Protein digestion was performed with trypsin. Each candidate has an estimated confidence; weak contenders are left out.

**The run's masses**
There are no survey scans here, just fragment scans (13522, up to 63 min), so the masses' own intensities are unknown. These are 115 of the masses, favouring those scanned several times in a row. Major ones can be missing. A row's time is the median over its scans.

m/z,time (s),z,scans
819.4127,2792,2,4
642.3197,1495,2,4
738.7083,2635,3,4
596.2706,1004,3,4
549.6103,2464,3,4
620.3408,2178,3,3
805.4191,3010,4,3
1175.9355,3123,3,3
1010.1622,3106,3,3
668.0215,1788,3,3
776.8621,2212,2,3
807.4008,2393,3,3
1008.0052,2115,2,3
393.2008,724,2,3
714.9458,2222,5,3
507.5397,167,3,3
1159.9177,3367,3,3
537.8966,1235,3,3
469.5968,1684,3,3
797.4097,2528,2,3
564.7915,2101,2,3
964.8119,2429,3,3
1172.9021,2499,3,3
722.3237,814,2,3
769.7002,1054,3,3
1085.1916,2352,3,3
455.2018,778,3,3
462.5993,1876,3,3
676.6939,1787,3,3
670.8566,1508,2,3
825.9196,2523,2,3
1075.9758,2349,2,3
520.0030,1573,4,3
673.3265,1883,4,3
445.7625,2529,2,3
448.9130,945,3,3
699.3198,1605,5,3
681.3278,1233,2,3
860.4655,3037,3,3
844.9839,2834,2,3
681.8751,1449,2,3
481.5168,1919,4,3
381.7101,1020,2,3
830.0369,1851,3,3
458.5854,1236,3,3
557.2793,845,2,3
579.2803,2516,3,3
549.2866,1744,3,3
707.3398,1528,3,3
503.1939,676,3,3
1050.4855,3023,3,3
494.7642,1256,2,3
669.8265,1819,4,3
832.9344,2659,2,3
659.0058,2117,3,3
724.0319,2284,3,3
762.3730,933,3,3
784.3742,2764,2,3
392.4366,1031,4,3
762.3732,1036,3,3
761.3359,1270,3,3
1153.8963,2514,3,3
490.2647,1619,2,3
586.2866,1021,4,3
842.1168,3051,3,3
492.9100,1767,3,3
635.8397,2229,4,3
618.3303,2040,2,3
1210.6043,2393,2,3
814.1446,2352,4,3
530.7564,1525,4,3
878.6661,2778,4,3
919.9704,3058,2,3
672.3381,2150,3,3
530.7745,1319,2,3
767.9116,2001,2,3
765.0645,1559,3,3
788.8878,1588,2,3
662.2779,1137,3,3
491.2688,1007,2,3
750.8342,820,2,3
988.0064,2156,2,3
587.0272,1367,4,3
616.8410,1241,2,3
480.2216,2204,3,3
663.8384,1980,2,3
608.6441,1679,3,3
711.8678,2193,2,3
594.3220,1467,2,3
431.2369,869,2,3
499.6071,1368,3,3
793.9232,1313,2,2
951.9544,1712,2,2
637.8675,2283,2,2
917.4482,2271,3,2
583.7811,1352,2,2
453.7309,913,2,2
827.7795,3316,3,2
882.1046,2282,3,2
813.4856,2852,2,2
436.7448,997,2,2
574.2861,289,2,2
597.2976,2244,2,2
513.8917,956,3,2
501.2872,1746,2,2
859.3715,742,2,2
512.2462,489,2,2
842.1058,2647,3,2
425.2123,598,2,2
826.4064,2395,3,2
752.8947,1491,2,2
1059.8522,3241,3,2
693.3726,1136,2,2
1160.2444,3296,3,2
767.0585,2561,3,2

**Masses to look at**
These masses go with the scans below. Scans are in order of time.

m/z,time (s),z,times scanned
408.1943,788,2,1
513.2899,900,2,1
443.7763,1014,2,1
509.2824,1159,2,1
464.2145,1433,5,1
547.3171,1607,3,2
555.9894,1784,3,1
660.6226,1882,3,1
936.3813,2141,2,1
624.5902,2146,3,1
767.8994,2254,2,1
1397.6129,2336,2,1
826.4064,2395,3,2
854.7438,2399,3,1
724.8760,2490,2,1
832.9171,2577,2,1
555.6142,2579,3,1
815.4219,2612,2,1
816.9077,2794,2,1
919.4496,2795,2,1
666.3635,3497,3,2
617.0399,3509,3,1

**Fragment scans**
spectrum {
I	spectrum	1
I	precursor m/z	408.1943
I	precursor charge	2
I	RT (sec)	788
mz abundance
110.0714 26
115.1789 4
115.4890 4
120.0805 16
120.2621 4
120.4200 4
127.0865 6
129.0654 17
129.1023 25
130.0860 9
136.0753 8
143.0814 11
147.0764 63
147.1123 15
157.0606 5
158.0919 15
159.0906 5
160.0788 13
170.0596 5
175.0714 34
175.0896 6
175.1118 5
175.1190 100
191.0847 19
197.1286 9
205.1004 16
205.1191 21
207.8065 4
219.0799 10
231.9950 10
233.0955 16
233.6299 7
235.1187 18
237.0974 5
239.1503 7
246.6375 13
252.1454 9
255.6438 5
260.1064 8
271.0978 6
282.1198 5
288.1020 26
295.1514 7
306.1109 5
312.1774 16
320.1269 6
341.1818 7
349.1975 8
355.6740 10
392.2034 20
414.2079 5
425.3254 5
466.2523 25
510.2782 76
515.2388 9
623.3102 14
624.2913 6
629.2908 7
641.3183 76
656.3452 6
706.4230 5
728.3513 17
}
Proposed sequence: SSMTPHR, highly likely
Matched peaks: y1 175.1190; y5 641.3183; y4 510.2782; a2 147.0764; b2 175.0714; b3-H2O 288.1020; imm(H) 110.0714; y3-NH3 392.2034; int(SM-CO) 191.0847; int(PH) 235.1187; y6 728.3513; int(MT-CO) 205.1004; int(MT) 233.0955; y2 312.1774; y1-NH3 158.0919; y5-H2O 623.3102; y4-H2O(2+) 246.6375; y6-H2O(2+) 355.6740; int(SM) 219.0799; y2-NH3 295.1514; y5-NH3 624.2913; int(SMT) 320.1269; b3 306.1109; b2-H2O 157.0606; y4(2+) 255.6438

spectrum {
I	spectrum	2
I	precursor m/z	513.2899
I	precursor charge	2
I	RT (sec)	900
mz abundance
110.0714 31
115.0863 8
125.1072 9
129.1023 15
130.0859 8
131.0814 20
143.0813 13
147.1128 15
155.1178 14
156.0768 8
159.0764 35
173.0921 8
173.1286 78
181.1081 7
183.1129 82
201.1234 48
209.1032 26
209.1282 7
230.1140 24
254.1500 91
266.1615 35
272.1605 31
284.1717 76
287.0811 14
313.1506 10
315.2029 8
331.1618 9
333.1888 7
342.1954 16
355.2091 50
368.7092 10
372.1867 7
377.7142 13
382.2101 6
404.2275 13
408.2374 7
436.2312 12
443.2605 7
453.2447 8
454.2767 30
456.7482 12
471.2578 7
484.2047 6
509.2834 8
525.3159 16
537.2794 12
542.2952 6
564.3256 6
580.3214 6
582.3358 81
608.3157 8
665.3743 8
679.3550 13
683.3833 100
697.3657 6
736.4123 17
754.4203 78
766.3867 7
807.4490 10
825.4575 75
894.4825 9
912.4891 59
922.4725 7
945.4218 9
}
Proposed sequence: LSAATGAVAHK, almost certain
Matched peaks: y7 683.3833; b3-H2O 254.1500; b2-H2O 183.1129; y6 582.3358; a2 173.1286; y8 754.4203; y2 284.1717; y9 825.4575; y10 912.4891; y3 355.2091; b2 201.1234; y2-H2O 266.1615; int(SA) 159.0764; imm(H) 110.0714; b3 272.1605; y4 454.2767; int(AH) 209.1032; int(SAA) 230.1140; int(SA-CO) 131.0814; y8-H2O 736.4123; y7(2+) 342.1954; y5 525.3159; y1 147.1128; y1-H2O 129.1023; y9-H2O(2+) 404.2275; y8(2+) 377.7142; int(AA) 143.0813; y10(2+) 456.7482; y8-H2O(2+) 368.7092; y9-H2O 807.4490; y10-H2O 894.4825; int(SAAT) 331.1618; int(AT) 173.0921; int(AA-CO) 115.0863; y7-H2O 665.3743; y1-NH3 130.0859; y7-H2O(2+) 333.1888; int(AH-CO) 181.1081

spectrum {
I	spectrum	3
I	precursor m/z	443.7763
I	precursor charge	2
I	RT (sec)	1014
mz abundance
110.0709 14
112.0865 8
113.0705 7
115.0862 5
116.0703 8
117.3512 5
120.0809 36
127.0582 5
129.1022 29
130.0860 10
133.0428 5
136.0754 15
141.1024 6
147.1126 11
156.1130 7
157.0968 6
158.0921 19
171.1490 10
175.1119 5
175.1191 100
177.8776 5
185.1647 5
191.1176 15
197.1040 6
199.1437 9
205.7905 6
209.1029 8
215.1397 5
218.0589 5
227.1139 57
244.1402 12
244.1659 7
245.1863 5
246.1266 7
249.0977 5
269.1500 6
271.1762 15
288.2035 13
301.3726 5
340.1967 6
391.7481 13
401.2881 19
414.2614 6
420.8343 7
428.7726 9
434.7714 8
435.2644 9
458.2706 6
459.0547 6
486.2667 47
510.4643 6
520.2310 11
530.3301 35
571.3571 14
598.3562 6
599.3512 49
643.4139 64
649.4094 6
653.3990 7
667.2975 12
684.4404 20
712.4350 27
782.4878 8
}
Proposed sequence: SRIEILR, almost certain
Matched peaks: y1 175.1191; y5 643.4139; b2-NH3 227.1139; b5 599.3512; b4 486.2667; y4 530.3301; b6 712.4350; a6 684.4404; y1-NH3 158.0921; y3 401.2881; y2-NH3 271.1762; a5 571.3571; y6-NH3(2+) 391.7481; y2 288.2035; b2 244.1402; prec-NH3(2+) 435.2644; prec-H2O(2+) 434.7714; y6-NH3 782.4878; imm(R-NH3) 112.0865; b3-NH3 340.1967; a4 458.2706

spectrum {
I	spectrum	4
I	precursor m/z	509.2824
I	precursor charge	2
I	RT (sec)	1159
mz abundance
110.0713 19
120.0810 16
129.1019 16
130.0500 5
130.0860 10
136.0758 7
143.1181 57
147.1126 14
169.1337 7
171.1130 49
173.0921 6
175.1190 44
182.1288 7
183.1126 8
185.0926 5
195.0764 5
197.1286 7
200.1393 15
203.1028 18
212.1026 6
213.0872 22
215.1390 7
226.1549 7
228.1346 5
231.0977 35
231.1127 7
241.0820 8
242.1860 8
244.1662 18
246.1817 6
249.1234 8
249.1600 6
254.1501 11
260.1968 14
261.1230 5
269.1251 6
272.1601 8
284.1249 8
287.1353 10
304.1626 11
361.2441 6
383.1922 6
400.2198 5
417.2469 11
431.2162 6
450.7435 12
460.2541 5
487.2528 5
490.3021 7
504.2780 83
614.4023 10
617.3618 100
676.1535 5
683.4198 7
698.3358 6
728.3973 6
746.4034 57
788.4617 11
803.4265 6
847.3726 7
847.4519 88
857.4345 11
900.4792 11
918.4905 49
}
Proposed sequence: VATEISIER, almost certain
Matched peaks: y5 617.3618; y7 847.4519; y4 504.2780; y6 746.4034; a2 143.1181; y8 918.4905; b2 171.1130; y1 175.1190; int(TE) 231.0977; int(TE-H2O) 213.0872; int(TE-CO) 203.1028; a3 244.1662; y8-H2O(2+) 450.7435; y3 417.2469; y8-H2O 900.4792; b3-H2O 254.1501; y2 304.1626; y2-NH3 287.1353; b3 272.1601; b4-H2O 383.1922; int(TEIS) 431.2162; y6-H2O 728.3973; int(AT) 173.0921; y4-NH3 487.2528; y3-NH3 400.2198

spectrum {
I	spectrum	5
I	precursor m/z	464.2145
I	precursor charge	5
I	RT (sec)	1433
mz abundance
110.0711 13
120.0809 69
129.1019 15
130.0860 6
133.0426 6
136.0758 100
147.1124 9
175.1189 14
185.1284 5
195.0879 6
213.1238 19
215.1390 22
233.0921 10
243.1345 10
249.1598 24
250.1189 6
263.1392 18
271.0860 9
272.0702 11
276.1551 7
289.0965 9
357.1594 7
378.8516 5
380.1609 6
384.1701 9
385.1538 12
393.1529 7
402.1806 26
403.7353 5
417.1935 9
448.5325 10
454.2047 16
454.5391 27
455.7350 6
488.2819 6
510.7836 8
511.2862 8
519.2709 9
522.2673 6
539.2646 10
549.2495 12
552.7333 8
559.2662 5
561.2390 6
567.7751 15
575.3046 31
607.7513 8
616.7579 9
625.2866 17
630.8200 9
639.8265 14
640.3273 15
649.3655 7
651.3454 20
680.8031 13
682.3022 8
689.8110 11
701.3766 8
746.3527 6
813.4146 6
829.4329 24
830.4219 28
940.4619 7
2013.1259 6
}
Proposed sequence: QC[Carbamidomethyl]IFNYLEN[Deamidated]GHNQHREEK, almost certain
Matched peaks: imm(Y) 136.0758; imm(F) 120.0809; b3 402.1806; int(LE-CO) 215.1390; y10(2+) 625.2866; y1-H2O 129.1019; y9(2+) 567.7751; imm(H) 110.0711; y11-H2O(2+) 680.8031; b3-NH3 385.1538; b4 549.2495; y11(2+) 689.8110; b2-NH3 272.0702; y8(2+) 539.2646; int(LE) 243.1345; b2 289.0965; b2-H2O 271.0860; b3-H2O 384.1701; y10(3+) 417.1935; y1 147.1124; y7 940.4619; y2 276.1551; y1-NH3 130.0860; int(GH) 195.0879; imm(C(cam)) 133.0426; y12(2+) 746.3527; y9-NH3(2+) 559.2662; y9(3+) 378.8516

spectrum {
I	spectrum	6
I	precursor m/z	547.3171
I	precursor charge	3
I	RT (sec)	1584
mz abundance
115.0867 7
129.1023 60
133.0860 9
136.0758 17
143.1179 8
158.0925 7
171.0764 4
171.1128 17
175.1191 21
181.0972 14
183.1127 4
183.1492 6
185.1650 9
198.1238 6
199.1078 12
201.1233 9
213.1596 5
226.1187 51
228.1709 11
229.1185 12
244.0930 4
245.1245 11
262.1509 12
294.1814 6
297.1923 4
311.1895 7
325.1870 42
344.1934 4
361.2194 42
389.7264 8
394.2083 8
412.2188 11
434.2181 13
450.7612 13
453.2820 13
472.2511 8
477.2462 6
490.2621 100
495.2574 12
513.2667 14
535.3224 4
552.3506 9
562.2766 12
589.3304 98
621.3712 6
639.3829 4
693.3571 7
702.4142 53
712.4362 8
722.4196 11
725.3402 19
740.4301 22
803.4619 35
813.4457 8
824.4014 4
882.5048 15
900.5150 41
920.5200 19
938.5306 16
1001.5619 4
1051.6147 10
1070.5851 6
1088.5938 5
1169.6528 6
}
Proposed sequence: KVPQVSTPTLVEVSR, almost certain
Matched peaks: y4 490.2621; y5 589.3304; y6 702.4142; int(PQ) 226.1187; y3 361.2194; int(VPQ) 325.1870; y8 900.5150; y7 803.4619; b7 740.4301; y1 175.1191; b9-H2O 920.5200; int(TP-CO) 171.1128; b9 938.5306; y8-H2O 882.5048; int(PQVST) 513.2667; int(TP-H2O) 181.0972; b4 453.2820; y8(2+) 450.7612; int(TP) 199.1078; y2 262.1509; int(VE) 229.1185; b7-H2O 722.4196; int(PQVS) 412.2188; b2 228.1709; y2-NH3 245.1245; b10 1051.6147; int(LV-CO) 185.1650; b5 552.3506; int(VE-CO) 201.1233; y4-H2O 472.2511; a7 712.4362; b6-H2O(2+) 311.1895; y1-NH3 158.0925; y10-H2O 1070.5851; y11-H2O 1169.6528; int(PQ-CO) 198.1238; b6-H2O 621.3712; int(LV) 213.1596; y10 1088.5938; b6 639.3829; y3-NH3 344.1934; y9 1001.5619; b5-NH3 535.3224

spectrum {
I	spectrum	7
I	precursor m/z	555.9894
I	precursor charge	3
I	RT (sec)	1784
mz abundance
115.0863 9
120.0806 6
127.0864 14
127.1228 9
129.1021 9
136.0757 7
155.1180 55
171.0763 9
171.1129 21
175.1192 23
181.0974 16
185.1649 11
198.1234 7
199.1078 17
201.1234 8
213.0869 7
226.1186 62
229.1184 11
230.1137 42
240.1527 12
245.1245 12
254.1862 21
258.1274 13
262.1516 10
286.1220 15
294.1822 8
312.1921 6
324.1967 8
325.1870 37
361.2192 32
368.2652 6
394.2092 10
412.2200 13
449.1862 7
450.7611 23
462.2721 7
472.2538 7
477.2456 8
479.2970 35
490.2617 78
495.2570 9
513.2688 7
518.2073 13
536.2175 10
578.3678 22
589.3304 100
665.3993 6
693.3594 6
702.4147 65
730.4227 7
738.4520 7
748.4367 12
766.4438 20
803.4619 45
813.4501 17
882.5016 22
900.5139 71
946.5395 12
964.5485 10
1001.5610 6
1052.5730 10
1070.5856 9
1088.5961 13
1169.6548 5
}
Relative to scan 6, the neutral mass is about 26.02 Da heavier. Recurring here: scan 6's y4, y5, y6, y7, y8, y8(2+), y9 and y10. Moved by the same mass: scan 6's b2 to 254.1862, b4 to 479.2970, b5 to 578.3678, b6 to 665.3993, b7 to 766.4438.
Proposed sequence: [Delta:H(2)C(2)]-KVPQVSTPTLVEVSR, highly likely
Matched peaks: y5 589.3304; y4 490.2617; y8 900.5139; y6 702.4147; int(PQ) 226.1186; b1 155.1180; y7 803.4619; int(VPQ) 325.1870; b4 479.2970; y3 361.2192; y8(2+) 450.7611; y1 175.1192; b5 578.3678; y8-H2O 882.5016; b2 254.1862; int(TP-CO) 171.1129; b7 766.4438; int(TP) 199.1078; int(TP-H2O) 181.0974; y10 1088.5961; int(PQVS) 412.2200; b4(2+) 240.1527; b9-H2O 946.5395; b7-H2O 748.4367; y2-NH3 245.1245; int(VE) 229.1184; y2 262.1516; b9 964.5485; a1 127.1228; y10-H2O 1070.5856; int(PTL-H2O) 294.1822; b6-H2O(2+) 324.1967; int(VE-CO) 201.1234; a7 738.4520; int(PQ-CO) 198.1234; y4-H2O 472.2538; int(PQVST) 513.2688; b4-NH3 462.2721; y9 1001.5610; int(PTL) 312.1921; b6 665.3993; y11-H2O 1169.6548

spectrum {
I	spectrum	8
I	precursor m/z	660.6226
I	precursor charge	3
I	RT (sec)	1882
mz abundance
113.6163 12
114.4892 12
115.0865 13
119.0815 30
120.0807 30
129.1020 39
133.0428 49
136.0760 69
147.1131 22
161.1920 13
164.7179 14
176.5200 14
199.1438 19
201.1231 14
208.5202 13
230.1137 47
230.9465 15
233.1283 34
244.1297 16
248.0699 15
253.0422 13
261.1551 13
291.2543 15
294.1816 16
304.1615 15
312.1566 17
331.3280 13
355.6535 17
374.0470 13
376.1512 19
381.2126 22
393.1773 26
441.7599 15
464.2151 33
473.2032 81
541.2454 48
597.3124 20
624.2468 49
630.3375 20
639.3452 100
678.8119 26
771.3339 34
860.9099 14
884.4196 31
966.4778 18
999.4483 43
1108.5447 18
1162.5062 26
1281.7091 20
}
Proposed sequence: TQYAC[Carbamidomethyl]PPYDLTEC[Carbamidomethyl]SFK, almost certain
Matched peaks: int(PPYD) 473.2032; imm(Y) 136.0760; b5 624.2468; imm(C(cam)) 133.0428; y4 541.2454; b2 230.1137; y8 999.4483; y1-H2O 129.1020; y6 771.3339; b4 464.2151; y7 884.4196; imm(F) 120.0807; b3 393.1773; y9 1162.5062; y11(2+) 678.8119; y3 381.2126; y1 147.1131; b3-NH3 376.1512; y2 294.1816; int(C[Carbamidomethyl]S) 248.0699

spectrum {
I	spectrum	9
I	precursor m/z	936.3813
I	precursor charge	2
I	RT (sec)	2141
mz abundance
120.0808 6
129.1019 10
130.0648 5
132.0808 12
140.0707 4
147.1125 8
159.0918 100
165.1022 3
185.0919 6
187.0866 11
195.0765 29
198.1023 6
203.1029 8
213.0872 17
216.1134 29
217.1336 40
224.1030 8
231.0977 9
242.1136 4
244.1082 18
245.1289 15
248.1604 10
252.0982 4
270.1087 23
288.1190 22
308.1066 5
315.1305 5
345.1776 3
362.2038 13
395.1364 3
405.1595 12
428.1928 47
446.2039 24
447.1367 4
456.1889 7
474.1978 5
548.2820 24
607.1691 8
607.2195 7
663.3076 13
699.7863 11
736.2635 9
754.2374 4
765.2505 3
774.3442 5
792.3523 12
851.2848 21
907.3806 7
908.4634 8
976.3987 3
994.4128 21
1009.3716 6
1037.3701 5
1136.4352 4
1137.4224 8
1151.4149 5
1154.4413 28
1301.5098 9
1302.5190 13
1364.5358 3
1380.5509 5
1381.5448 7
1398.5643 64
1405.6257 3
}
Proposed sequence: ETGWPFC[Carbamidomethyl]SDEDWNTK, almost certain
Matched peaks: imm(W) 159.0918; y11 1398.5643; int(PF-CO) 217.1336; int(GW-CO) 216.1134; y9 1154.4413; y4 548.2820; a4 446.2039; b3-H2O 270.1087; b3 288.1190; y8 994.4128; int(GW) 244.1082; b2-H2O 213.0872; int(PF) 245.1289; y3 362.2038; y10 M+1 1302.5190; y5 663.3076; y6 792.3523; int(PFC[Carbamidomethyl]) 405.1595; y11(2+) 699.7863; y1-H2O 129.1019; y2 248.1604; y10 1301.5098; b2 231.0977; int(PFC[Carbamidomethyl]SDE) 736.2635; y9-NH3 1137.4224; a2 203.1029; y1 147.1125; y11-NH3 1381.5448; b4-H2O 456.1889; y7 907.3806; int(PFC[Carbamidomethyl]SD) 607.2195; imm(F) 120.0808; y6-H2O 774.3442; b4 474.1978; int(FC[Carbamidomethyl]) 308.1066; y11-H2O 1380.5509; y9-H2O 1136.4352; int(SDED) 447.1367; y8-H2O 976.3987; int(FC[Carbamidomethyl]S) 395.1364; y3-NH3 345.1776

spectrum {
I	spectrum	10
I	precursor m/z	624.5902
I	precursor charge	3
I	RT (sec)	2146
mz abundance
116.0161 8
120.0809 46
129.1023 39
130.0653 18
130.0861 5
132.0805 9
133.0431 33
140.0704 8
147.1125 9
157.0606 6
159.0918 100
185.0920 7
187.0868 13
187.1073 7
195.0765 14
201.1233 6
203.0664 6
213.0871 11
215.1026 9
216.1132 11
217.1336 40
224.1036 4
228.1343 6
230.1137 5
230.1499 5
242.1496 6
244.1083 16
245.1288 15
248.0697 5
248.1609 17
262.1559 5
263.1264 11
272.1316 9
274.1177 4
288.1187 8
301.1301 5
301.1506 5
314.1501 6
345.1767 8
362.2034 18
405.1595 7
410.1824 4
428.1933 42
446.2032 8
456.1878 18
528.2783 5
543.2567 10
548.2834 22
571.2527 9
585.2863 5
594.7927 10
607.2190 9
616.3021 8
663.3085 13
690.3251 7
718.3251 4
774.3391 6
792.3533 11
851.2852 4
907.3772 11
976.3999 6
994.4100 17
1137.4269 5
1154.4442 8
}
The same neutral mass as scan 9, in a different charge state and at about the same time. Recurring here: scan 9's y2, y3, y4, y5, y6, y7, y8 and y9.
Proposed sequence: ETGWPFC[Carbamidomethyl]SDEDWNTK, almost certain
Matched peaks: imm(W) 159.0918; imm(F) 120.0809; int(PF-CO) 217.1336; y1-H2O 129.1023; imm(C(cam)) 133.0431; y4 548.2834; b4-H2O 456.1878; y3 362.2034; y8 994.4100; y2 248.1609; int(GW) 244.1083; int(PF) 245.1288; y5 663.3085; y6 792.3533; y7 907.3772; b2-H2O 213.0871; int(GW-CO) 216.1132; a5 543.2567; int(PFC[Carbamidomethyl]SD) 607.2190; b5 571.2527; y1 147.1125; y9 1154.4442; b3 288.1187; y3-NH3 345.1767; int(PFC[Carbamidomethyl]) 405.1595; a6 690.3251; int(SD) 203.0664; y6-H2O 774.3391; y8-H2O 976.3999; int(WN) 301.1301; y1-NH3 130.0861; int(C[Carbamidomethyl]S) 248.0697; y9-NH3 1137.4269; y2-H2O 230.1499; b6 718.3251

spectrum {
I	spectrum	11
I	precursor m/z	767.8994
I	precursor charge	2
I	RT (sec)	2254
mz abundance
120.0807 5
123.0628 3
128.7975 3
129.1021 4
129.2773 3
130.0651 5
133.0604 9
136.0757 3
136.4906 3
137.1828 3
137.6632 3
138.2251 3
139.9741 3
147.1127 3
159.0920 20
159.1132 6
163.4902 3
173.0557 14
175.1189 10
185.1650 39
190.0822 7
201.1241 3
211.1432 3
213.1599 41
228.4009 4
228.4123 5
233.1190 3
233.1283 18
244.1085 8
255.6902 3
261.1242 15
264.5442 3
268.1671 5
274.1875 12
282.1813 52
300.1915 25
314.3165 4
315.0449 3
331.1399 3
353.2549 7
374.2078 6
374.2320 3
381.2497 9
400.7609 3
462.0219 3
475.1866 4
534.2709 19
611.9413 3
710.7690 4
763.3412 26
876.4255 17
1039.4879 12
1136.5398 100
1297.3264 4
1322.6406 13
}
Proposed sequence: LVSVPYLGGDMEVR, almost certain
Matched peaks: y10 1136.5398; b3-H2O 282.1813; b2 213.1599; a2 185.1650; y7 763.3412; b3 300.1915; y4 534.2709; int(PY-CO) 233.1283; y8 876.4255; int(PY) 261.1242; int(GD) 173.0557; y12 1322.6406; y9 1039.4879; y2 274.1875; y1 175.1189; b4-H2O 381.2497; int(PYL) 374.2078; int(DMEV) 475.1866; imm(Y) 136.0757

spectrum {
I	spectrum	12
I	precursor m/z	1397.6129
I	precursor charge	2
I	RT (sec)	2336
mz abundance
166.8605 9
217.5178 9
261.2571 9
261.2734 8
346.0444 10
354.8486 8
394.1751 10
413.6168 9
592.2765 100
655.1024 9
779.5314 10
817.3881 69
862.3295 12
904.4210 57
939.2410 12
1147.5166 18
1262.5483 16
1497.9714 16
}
Proposed sequence: TMAGQDEEVVQC[Carbamidomethyl]LADGWSPQPTC[Carbamidomethyl]SK, highly likely
Matched peaks: y5 592.2765; y7 817.3881; y8 904.4210; y10 1147.5166; y11 1262.5483; b8 862.3295; y3 394.1751

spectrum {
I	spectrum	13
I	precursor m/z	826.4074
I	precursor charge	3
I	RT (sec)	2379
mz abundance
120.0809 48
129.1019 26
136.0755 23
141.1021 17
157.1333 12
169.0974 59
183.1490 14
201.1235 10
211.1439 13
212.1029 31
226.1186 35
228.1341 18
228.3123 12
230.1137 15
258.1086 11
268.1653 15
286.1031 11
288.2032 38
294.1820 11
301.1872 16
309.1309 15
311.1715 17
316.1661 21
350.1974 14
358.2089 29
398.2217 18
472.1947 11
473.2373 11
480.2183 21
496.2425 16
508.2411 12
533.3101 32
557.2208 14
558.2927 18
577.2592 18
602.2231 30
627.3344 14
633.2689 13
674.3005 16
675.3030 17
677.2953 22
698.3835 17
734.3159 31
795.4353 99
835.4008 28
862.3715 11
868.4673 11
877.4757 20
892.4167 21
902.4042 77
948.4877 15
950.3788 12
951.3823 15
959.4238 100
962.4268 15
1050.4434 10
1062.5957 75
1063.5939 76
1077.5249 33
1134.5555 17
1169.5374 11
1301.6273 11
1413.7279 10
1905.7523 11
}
Proposed sequence: KDEFPFALEVQTLPQTC[Carbamidomethyl]DGPK[Carbamidomethyl], about even / KDEFPFALEVQTLPQTC[Carbamidomethyl]D[Carbamidomethyl]GPK, less likely
The fragments leave the site open.
Matched peaks for the leading candidate: y8 959.4238; imm(F) 120.0809; b2-H2O 226.1186; b9 1077.5249; y6 734.3159; int(PQTC[Carbamidomethyl]D) 602.2231; y3 358.2089; b7 835.4008; int(PFA) 316.1661; y8(2+) 480.2183; int(PFALE) 558.2927; y2 301.1872; b8 948.4877; y5 633.2689; y4 473.2373; y11 1301.6273; y7 862.3715

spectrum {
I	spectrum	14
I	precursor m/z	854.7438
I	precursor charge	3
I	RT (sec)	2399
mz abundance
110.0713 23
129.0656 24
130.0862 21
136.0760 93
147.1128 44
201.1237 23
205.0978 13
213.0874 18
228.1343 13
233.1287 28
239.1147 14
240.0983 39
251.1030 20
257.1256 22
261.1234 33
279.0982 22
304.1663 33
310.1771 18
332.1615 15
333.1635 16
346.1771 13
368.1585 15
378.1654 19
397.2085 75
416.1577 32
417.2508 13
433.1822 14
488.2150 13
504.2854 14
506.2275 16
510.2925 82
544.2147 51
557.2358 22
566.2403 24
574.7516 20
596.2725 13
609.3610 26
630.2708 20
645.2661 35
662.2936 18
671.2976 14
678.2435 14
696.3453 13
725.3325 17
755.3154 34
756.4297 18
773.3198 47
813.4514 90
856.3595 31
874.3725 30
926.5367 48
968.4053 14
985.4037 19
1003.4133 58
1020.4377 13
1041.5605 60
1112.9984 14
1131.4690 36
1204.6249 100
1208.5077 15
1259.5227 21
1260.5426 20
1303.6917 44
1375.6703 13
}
Proposed sequence: YDHQTQTEQQVYDIGFVLSYK, almost certain
Matched peaks: y10 1204.6249; imm(Y) 136.0760; y7 813.4514; y4 510.2925; y3 397.2085; y9 1041.5605; b8 1003.4133; b4 544.2147; y8 926.5367; b6 773.3198; y1 147.1128; y11 1303.6917; b9 1131.4690; b5 645.2661; b6-H2O 755.3154; int(GFV) 304.1663; b3 416.1577; b7-H2O 856.3595; b7 874.3725; y5 609.3610; b9(2+) 566.2403; imm(H) 110.0713; int(LS) 201.1237; b9-H2O(2+) 557.2358; int(QQ) 257.1256; b2 279.0982; b10 1259.5227; y1-NH3 130.0862; b10(2+) 630.2708; a2 251.1030; b8-H2O 985.4037; int(VYD) 378.1654; y2 310.1771; y6 756.4297; int(QVYD) 506.2275; b11-NH3(2+) 671.2976; int(GF) 205.0978; int(QV) 228.1343; int(IGFV) 417.2508

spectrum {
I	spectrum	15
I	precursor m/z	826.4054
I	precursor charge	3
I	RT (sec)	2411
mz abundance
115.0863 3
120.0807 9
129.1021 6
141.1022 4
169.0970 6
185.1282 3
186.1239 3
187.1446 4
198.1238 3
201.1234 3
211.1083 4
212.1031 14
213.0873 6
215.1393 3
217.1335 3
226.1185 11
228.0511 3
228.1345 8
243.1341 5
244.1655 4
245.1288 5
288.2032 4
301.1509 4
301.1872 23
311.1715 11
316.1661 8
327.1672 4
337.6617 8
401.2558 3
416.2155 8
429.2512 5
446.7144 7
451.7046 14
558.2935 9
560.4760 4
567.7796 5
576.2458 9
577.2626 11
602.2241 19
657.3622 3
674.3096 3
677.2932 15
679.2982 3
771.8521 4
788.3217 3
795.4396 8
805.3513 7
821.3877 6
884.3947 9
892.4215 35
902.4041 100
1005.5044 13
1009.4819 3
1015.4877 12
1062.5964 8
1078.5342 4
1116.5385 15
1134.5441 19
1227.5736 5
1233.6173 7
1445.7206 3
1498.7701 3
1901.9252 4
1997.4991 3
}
Proposed sequence: [Carbamidomethyl]-KDEFPFALEVQTLPQTC[Carbamidomethyl]DGPK, about even / K[Carbamidomethyl]DEFPFALEVQTLPQTC[Carbamidomethyl]DGPK, less likely
The fragments leave the site open.
Matched peaks for the leading candidate: y8 902.4041; b7 892.4215; y3 301.1872; int(PQTC[Carbamidomethyl]D) 602.2241; b9 1134.5441; y6 677.2932; y10 1116.5385; y8(2+) 451.7046; b8 1005.5044; y9 1015.4877; int(PQ) 226.1185; b4 577.2626; int(PFALE) 558.2935; y5 576.2458; y8-H2O 884.3947; imm(F) 120.0807; y4 416.2155; int(PFA) 316.1661; int(VQ) 228.1345; b5(2+) 337.6617; b7(2+) 446.7144; y7 805.3513; b10 1233.6173; b6 821.3877; y1-H2O 129.1021; y11-NH3 1227.5736; int(FP) 245.1288; int(PFAL) 429.2512; int(LE) 243.1341; b9(2+) 567.7796; b2 301.1509; y2 244.1655; int(TL-CO) 187.1446; int(PQT) 327.1672; int(PFALEV) 657.3622; int(FP-CO) 217.1335; int(TL) 215.1393; int(PQ-CO) 198.1238; int(AL) 185.1282; y7-NH3 788.3217; b5 674.3096; b1 186.1239

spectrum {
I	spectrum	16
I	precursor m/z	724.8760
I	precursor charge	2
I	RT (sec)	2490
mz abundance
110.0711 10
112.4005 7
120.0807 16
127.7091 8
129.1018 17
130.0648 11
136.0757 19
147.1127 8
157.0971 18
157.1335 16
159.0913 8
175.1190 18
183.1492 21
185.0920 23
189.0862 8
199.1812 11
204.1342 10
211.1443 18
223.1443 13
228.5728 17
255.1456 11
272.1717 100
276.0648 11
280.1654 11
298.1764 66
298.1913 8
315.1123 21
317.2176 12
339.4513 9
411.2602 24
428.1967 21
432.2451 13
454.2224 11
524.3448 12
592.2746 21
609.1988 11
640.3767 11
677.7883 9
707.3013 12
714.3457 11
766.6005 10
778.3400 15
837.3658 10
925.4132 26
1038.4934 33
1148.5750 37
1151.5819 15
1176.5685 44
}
Proposed sequence: SPLLIFADC[Carbamidomethyl]DLGK, almost certain
Matched peaks: b3 298.1764; y9 1038.4934; y8 925.4132; b4 411.2602; b2 185.0920; y5 592.2746; a2 157.0971; y1-H2O 129.1018; imm(F) 120.0807; y7 778.3400; y10 1151.5819; y4 432.2451; b5 524.3448; y3 317.2176; y6 707.3013; b3-H2O 280.1654; y2 204.1342; y1 147.1127

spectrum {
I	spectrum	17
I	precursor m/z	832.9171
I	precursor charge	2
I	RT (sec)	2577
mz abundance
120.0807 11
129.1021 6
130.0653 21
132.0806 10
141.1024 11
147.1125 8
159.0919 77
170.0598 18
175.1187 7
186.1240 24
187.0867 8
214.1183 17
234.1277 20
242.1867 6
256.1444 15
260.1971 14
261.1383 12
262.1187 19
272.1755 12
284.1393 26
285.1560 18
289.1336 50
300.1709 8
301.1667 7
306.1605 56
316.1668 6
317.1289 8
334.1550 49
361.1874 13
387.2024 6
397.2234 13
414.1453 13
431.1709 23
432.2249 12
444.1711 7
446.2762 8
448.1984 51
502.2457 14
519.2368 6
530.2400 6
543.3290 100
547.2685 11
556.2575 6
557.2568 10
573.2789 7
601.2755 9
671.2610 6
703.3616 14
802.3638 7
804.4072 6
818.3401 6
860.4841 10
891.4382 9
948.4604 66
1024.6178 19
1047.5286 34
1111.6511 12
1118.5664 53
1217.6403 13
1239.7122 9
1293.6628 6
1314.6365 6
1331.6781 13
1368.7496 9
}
Proposed sequence: WFNVAVGSTC[Carbamidomethyl]PWLK, almost certain
Matched peaks: y4 543.3290; imm(W) 159.0919; y8 948.4604; a2 306.1605; y10 1118.5664; b3 448.1984; b2 334.1550; y9 1047.5286; int(PW) 284.1393; int(NV-CO) 186.1240; b3-NH3 431.1709; int(FN) 262.1187; int(NVA) 285.1560; int(NV) 214.1183; int(PW-CO) 256.1444; y2 260.1971; y5 703.3616; int(PWL) 397.2234; int(FNV) 361.1874; y12 1331.6781; y11 1217.6403; int(WL-CO) 272.1755; int(FNVA) 432.2249; imm(F) 120.0807; b4 547.2685; int(C[Carbamidomethyl]PWL) 557.2568; b5-NH3 601.2755; y7 891.4382; y3 446.2762; int(WL) 300.1709; y1 147.1125; int(C[Carbamidomethyl]PW) 444.1711; y6 804.4072; y1-H2O 129.1021; y2-H2O 242.1867; b4-NH3 530.2400

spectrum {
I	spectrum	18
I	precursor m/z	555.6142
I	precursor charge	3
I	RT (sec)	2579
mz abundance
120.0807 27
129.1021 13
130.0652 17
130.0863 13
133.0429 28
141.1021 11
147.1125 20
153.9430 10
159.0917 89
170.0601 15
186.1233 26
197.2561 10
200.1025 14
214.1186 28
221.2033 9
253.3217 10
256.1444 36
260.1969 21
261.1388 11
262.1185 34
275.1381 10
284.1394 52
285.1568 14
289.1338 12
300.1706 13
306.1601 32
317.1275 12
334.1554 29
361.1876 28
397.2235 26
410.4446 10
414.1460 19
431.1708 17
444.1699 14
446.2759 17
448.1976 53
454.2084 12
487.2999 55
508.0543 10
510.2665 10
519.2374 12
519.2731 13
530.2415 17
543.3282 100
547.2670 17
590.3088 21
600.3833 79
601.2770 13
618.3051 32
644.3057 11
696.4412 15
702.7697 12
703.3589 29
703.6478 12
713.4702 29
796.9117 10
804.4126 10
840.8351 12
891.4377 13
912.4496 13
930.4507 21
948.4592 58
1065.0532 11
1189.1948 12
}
Same neutral mass as scan 17, in a different charge state and at about the same time. Shared peaks include that scan's y1, y2, y3, y4, y5, y6, y7 and y8.
Proposed sequence: WFNVAVGSTC[Carbamidomethyl]PWLK, almost certain
Matched peaks: y4 543.3282; imm(W) 159.0917; y8 948.4592; b3 448.1976; int(PW) 284.1394; int(PW-CO) 256.1444; int(FN) 262.1185; a2 306.1601; b5 618.3051; y5 703.3589; b2 334.1554; int(NV) 214.1186; imm(C(cam)) 133.0429; int(FNV) 361.1876; imm(F) 120.0807; int(NV-CO) 186.1233; int(PWL) 397.2235; y8-H2O 930.4507; a5 590.3088; y2 260.1969; y1 147.1125; y3 446.2759; b3-NH3 431.1708; b4 547.2670; b4-NH3 530.2415; int(NVA) 285.1568; int(C[Carbamidomethyl]PW) 444.1699; int(WL) 300.1706; b5-NH3 601.2770; y1-H2O 129.1021; y1-NH3 130.0863; a4 519.2731; y7 891.4377; y6 804.4126

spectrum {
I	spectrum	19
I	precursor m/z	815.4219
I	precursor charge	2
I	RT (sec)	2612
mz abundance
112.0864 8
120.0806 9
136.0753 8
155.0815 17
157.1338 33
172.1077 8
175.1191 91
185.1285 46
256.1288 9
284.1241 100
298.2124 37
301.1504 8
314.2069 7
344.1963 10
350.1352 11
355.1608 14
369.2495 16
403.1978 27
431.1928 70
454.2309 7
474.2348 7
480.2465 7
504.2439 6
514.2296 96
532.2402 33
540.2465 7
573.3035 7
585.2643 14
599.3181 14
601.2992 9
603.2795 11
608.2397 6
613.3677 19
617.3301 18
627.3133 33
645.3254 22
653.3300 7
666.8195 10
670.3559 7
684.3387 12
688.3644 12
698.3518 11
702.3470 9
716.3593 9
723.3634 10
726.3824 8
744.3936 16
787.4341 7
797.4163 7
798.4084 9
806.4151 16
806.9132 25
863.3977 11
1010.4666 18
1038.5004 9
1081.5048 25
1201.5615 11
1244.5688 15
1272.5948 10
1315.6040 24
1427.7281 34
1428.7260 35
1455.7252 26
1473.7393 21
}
Proposed sequence: ALLAYAFALAGNQER and a sodium ion in place of a proton (+21.982 Da), position not fixed by the fragments, less likely
Matched peaks: y1 175.1191; b2 185.1285; b3 298.2124; a14 M+1 1428.7260; a14 1427.7281; a2 157.1338; b14 1455.7252; y10-NH3 1081.5048; prec-NH3(2+) 806.9132; y12-NH3 1315.6040; y9-NH3 1010.4666; prec-H2O(2+) 806.4151; b4 369.2495; y11-NH3 1244.5688; y8-NH3 863.3977; y12(2+) 666.8195; y13(2+) 723.3634; imm(F) 120.0806; imm(Y) 136.0753; imm(R-NH3) 112.0864; y5-NH3 608.2397

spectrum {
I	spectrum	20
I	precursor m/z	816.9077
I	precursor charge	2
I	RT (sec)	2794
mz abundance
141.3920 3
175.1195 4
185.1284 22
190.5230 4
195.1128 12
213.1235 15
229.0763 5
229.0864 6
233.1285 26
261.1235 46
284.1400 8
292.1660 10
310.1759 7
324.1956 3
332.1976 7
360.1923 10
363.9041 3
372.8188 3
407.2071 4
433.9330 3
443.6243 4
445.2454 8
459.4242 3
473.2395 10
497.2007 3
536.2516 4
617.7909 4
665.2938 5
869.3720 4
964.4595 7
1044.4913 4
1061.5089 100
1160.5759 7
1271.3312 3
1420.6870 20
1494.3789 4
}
Proposed sequence: [Delta:H(2)C(2)]-VSPYVPWIEETMR, highly likely
Matched peaks: y8 1061.5089; int(PY) 261.1235; int(PY-CO) 233.1285; a2 185.1284; y11 1420.6870; b2 213.1235; b2-H2O 195.1128; b3-H2O 292.1660; int(PYV) 360.1923; b4 473.2395; a4 445.2454; int(PW) 284.1400; y7 964.4595; y9 1160.5759; b3 310.1759; y5 665.2938; y4 536.2516; y3 407.2071; y1 175.1195; y8-NH3 1044.4913

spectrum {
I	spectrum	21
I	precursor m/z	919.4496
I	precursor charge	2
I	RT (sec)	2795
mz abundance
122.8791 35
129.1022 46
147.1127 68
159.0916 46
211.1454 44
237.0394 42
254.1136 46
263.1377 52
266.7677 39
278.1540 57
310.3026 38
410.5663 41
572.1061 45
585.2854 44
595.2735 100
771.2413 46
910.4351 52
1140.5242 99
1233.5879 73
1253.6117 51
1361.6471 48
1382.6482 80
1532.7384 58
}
Proposed sequence: not identified

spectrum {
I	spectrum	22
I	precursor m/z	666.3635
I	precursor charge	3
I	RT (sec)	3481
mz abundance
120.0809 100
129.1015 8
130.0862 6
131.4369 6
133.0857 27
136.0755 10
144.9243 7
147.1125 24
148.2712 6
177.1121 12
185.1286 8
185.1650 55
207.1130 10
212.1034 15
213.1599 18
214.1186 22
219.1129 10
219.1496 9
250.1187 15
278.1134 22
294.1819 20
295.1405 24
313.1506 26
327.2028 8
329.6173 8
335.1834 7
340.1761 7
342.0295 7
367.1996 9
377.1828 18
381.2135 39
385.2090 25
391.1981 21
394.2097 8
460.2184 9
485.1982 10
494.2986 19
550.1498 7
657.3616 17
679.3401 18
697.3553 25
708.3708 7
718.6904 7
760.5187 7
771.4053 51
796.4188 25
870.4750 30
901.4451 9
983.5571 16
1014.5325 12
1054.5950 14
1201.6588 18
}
Proposed sequence: VLD[Carbamidomethyl]PNTVFALVNYISFK, highly likely / [Carbamidomethyl]-VLDPNTVFALVNYISFK, less likely
The fragments leave the site open.
Matched peaks for the leading candidate: imm(F) 120.0809; a2 185.1650; y6 771.4053; y3 381.2135; y7 870.4750; int(PNT) 313.1506; b3 385.2090; b7 796.4188; b6 697.3553; y1 147.1125; int(PNT-H2O) 295.1405; int(VN) 214.1186; int(NY) 278.1134; int(NYI) 391.1981; y2 294.1819; y4 494.2986; b6-H2O 679.3401; y10 1201.6588; int(VNY) 377.1828; b2 213.1599; y5 657.3616; y8 983.5571; int(PN) 212.1034; int(NY-CO) 250.1187; y9 1054.5950; b9 1014.5325; int(D[Carbamidomethyl]PNT) 485.1982; imm(Y) 136.0755; int(FA) 219.1129; b3-H2O 367.1996; y1-H2O 129.1015; int(LVN) 327.2028; int(AL) 185.1286; y1-NH3 130.0862

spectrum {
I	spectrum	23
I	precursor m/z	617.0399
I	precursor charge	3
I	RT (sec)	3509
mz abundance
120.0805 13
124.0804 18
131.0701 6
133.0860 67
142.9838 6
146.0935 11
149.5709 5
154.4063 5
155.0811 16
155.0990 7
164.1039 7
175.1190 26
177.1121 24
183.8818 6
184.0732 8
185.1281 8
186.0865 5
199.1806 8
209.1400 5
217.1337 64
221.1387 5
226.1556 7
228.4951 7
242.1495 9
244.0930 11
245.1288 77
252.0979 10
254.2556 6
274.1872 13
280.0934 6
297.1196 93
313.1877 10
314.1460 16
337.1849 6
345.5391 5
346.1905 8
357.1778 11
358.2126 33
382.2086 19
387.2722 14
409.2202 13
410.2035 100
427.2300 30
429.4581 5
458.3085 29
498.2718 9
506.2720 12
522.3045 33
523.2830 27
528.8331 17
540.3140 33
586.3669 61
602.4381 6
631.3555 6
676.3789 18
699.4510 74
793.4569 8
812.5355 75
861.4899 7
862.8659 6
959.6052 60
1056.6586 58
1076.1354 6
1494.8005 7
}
Proposed sequence: [Carbamidomethyl]-QQLIPGVPFLLQALVR, about even
Matched peaks: b3-NH3 410.2035; b2-NH3 297.1196; int(PF) 245.1288; y7 812.5355; y6 699.4510; int(PF-CO) 217.1337; y5 586.3669; y8 959.6052; y9 1056.6586; b4 540.3140; b4-H2O 522.3045; int(PFL) 358.2126; b3 427.2300; y4 458.3085; b4-NH3 523.2830; y1 175.1190; b6-H2O 676.3789; y9(2+) 528.8331; int(PG) 155.0811; b2 314.1460; y3 387.2722; imm(F) 120.0805; b3-H2O 409.2202; y2 274.1872; int(LQA) 313.1877; int(QL) 242.1495; int(PGVPF) 498.2718; int(AL) 185.1281; b7 793.4569; b1 186.0865

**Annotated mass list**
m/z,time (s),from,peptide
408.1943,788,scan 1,SSMTPHR
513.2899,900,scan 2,LSAATGAVAHK
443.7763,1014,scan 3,SRIEILR
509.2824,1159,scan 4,VATEISIER
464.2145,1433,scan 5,QC[Carbamidomethyl]IFNYLEN[Deamidated]GHNQHREEK
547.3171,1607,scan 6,KVPQVSTPTLVEVSR
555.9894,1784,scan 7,[Delta:H(2)C(2)]-KVPQVSTPTLVEVSR
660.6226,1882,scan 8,TQYAC[Carbamidomethyl]PPYDLTEC[Carbamidomethyl]SFK
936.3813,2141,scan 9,ETGWPFC[Carbamidomethyl]SDEDWNTK
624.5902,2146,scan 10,ETGWPFC[Carbamidomethyl]SDEDWNTK
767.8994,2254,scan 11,LVSVPYLGGDMEVR
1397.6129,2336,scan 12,TMAGQDEEVVQC[Carbamidomethyl]LADGWSPQPTC[Carbamidomethyl]SK
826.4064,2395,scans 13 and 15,[Carbamidomethyl]-KDEFPFALEVQTLPQTC[Carbamidomethyl]DGPK (site uncertain)
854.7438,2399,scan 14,YDHQTQTEQQVYDIGFVLSYK
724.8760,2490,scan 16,SPLLIFADC[Carbamidomethyl]DLGK
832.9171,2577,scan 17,WFNVAVGSTC[Carbamidomethyl]PWLK
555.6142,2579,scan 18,WFNVAVGSTC[Carbamidomethyl]PWLK
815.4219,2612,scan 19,"ALLAYAFALAGNQER, carrying a sodium ion in place of a proton (+21.982 Da) at an undetermined site (only a guess)"
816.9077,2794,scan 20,[Delta:H(2)C(2)]-VSPYVPWIEETMR
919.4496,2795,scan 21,no label
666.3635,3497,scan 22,VLD[Carbamidomethyl]PNTVFALVNYISFK (site uncertain)
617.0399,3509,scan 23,[Carbamidomethyl]-QQLIPGVPFLLQALVR (uncertain)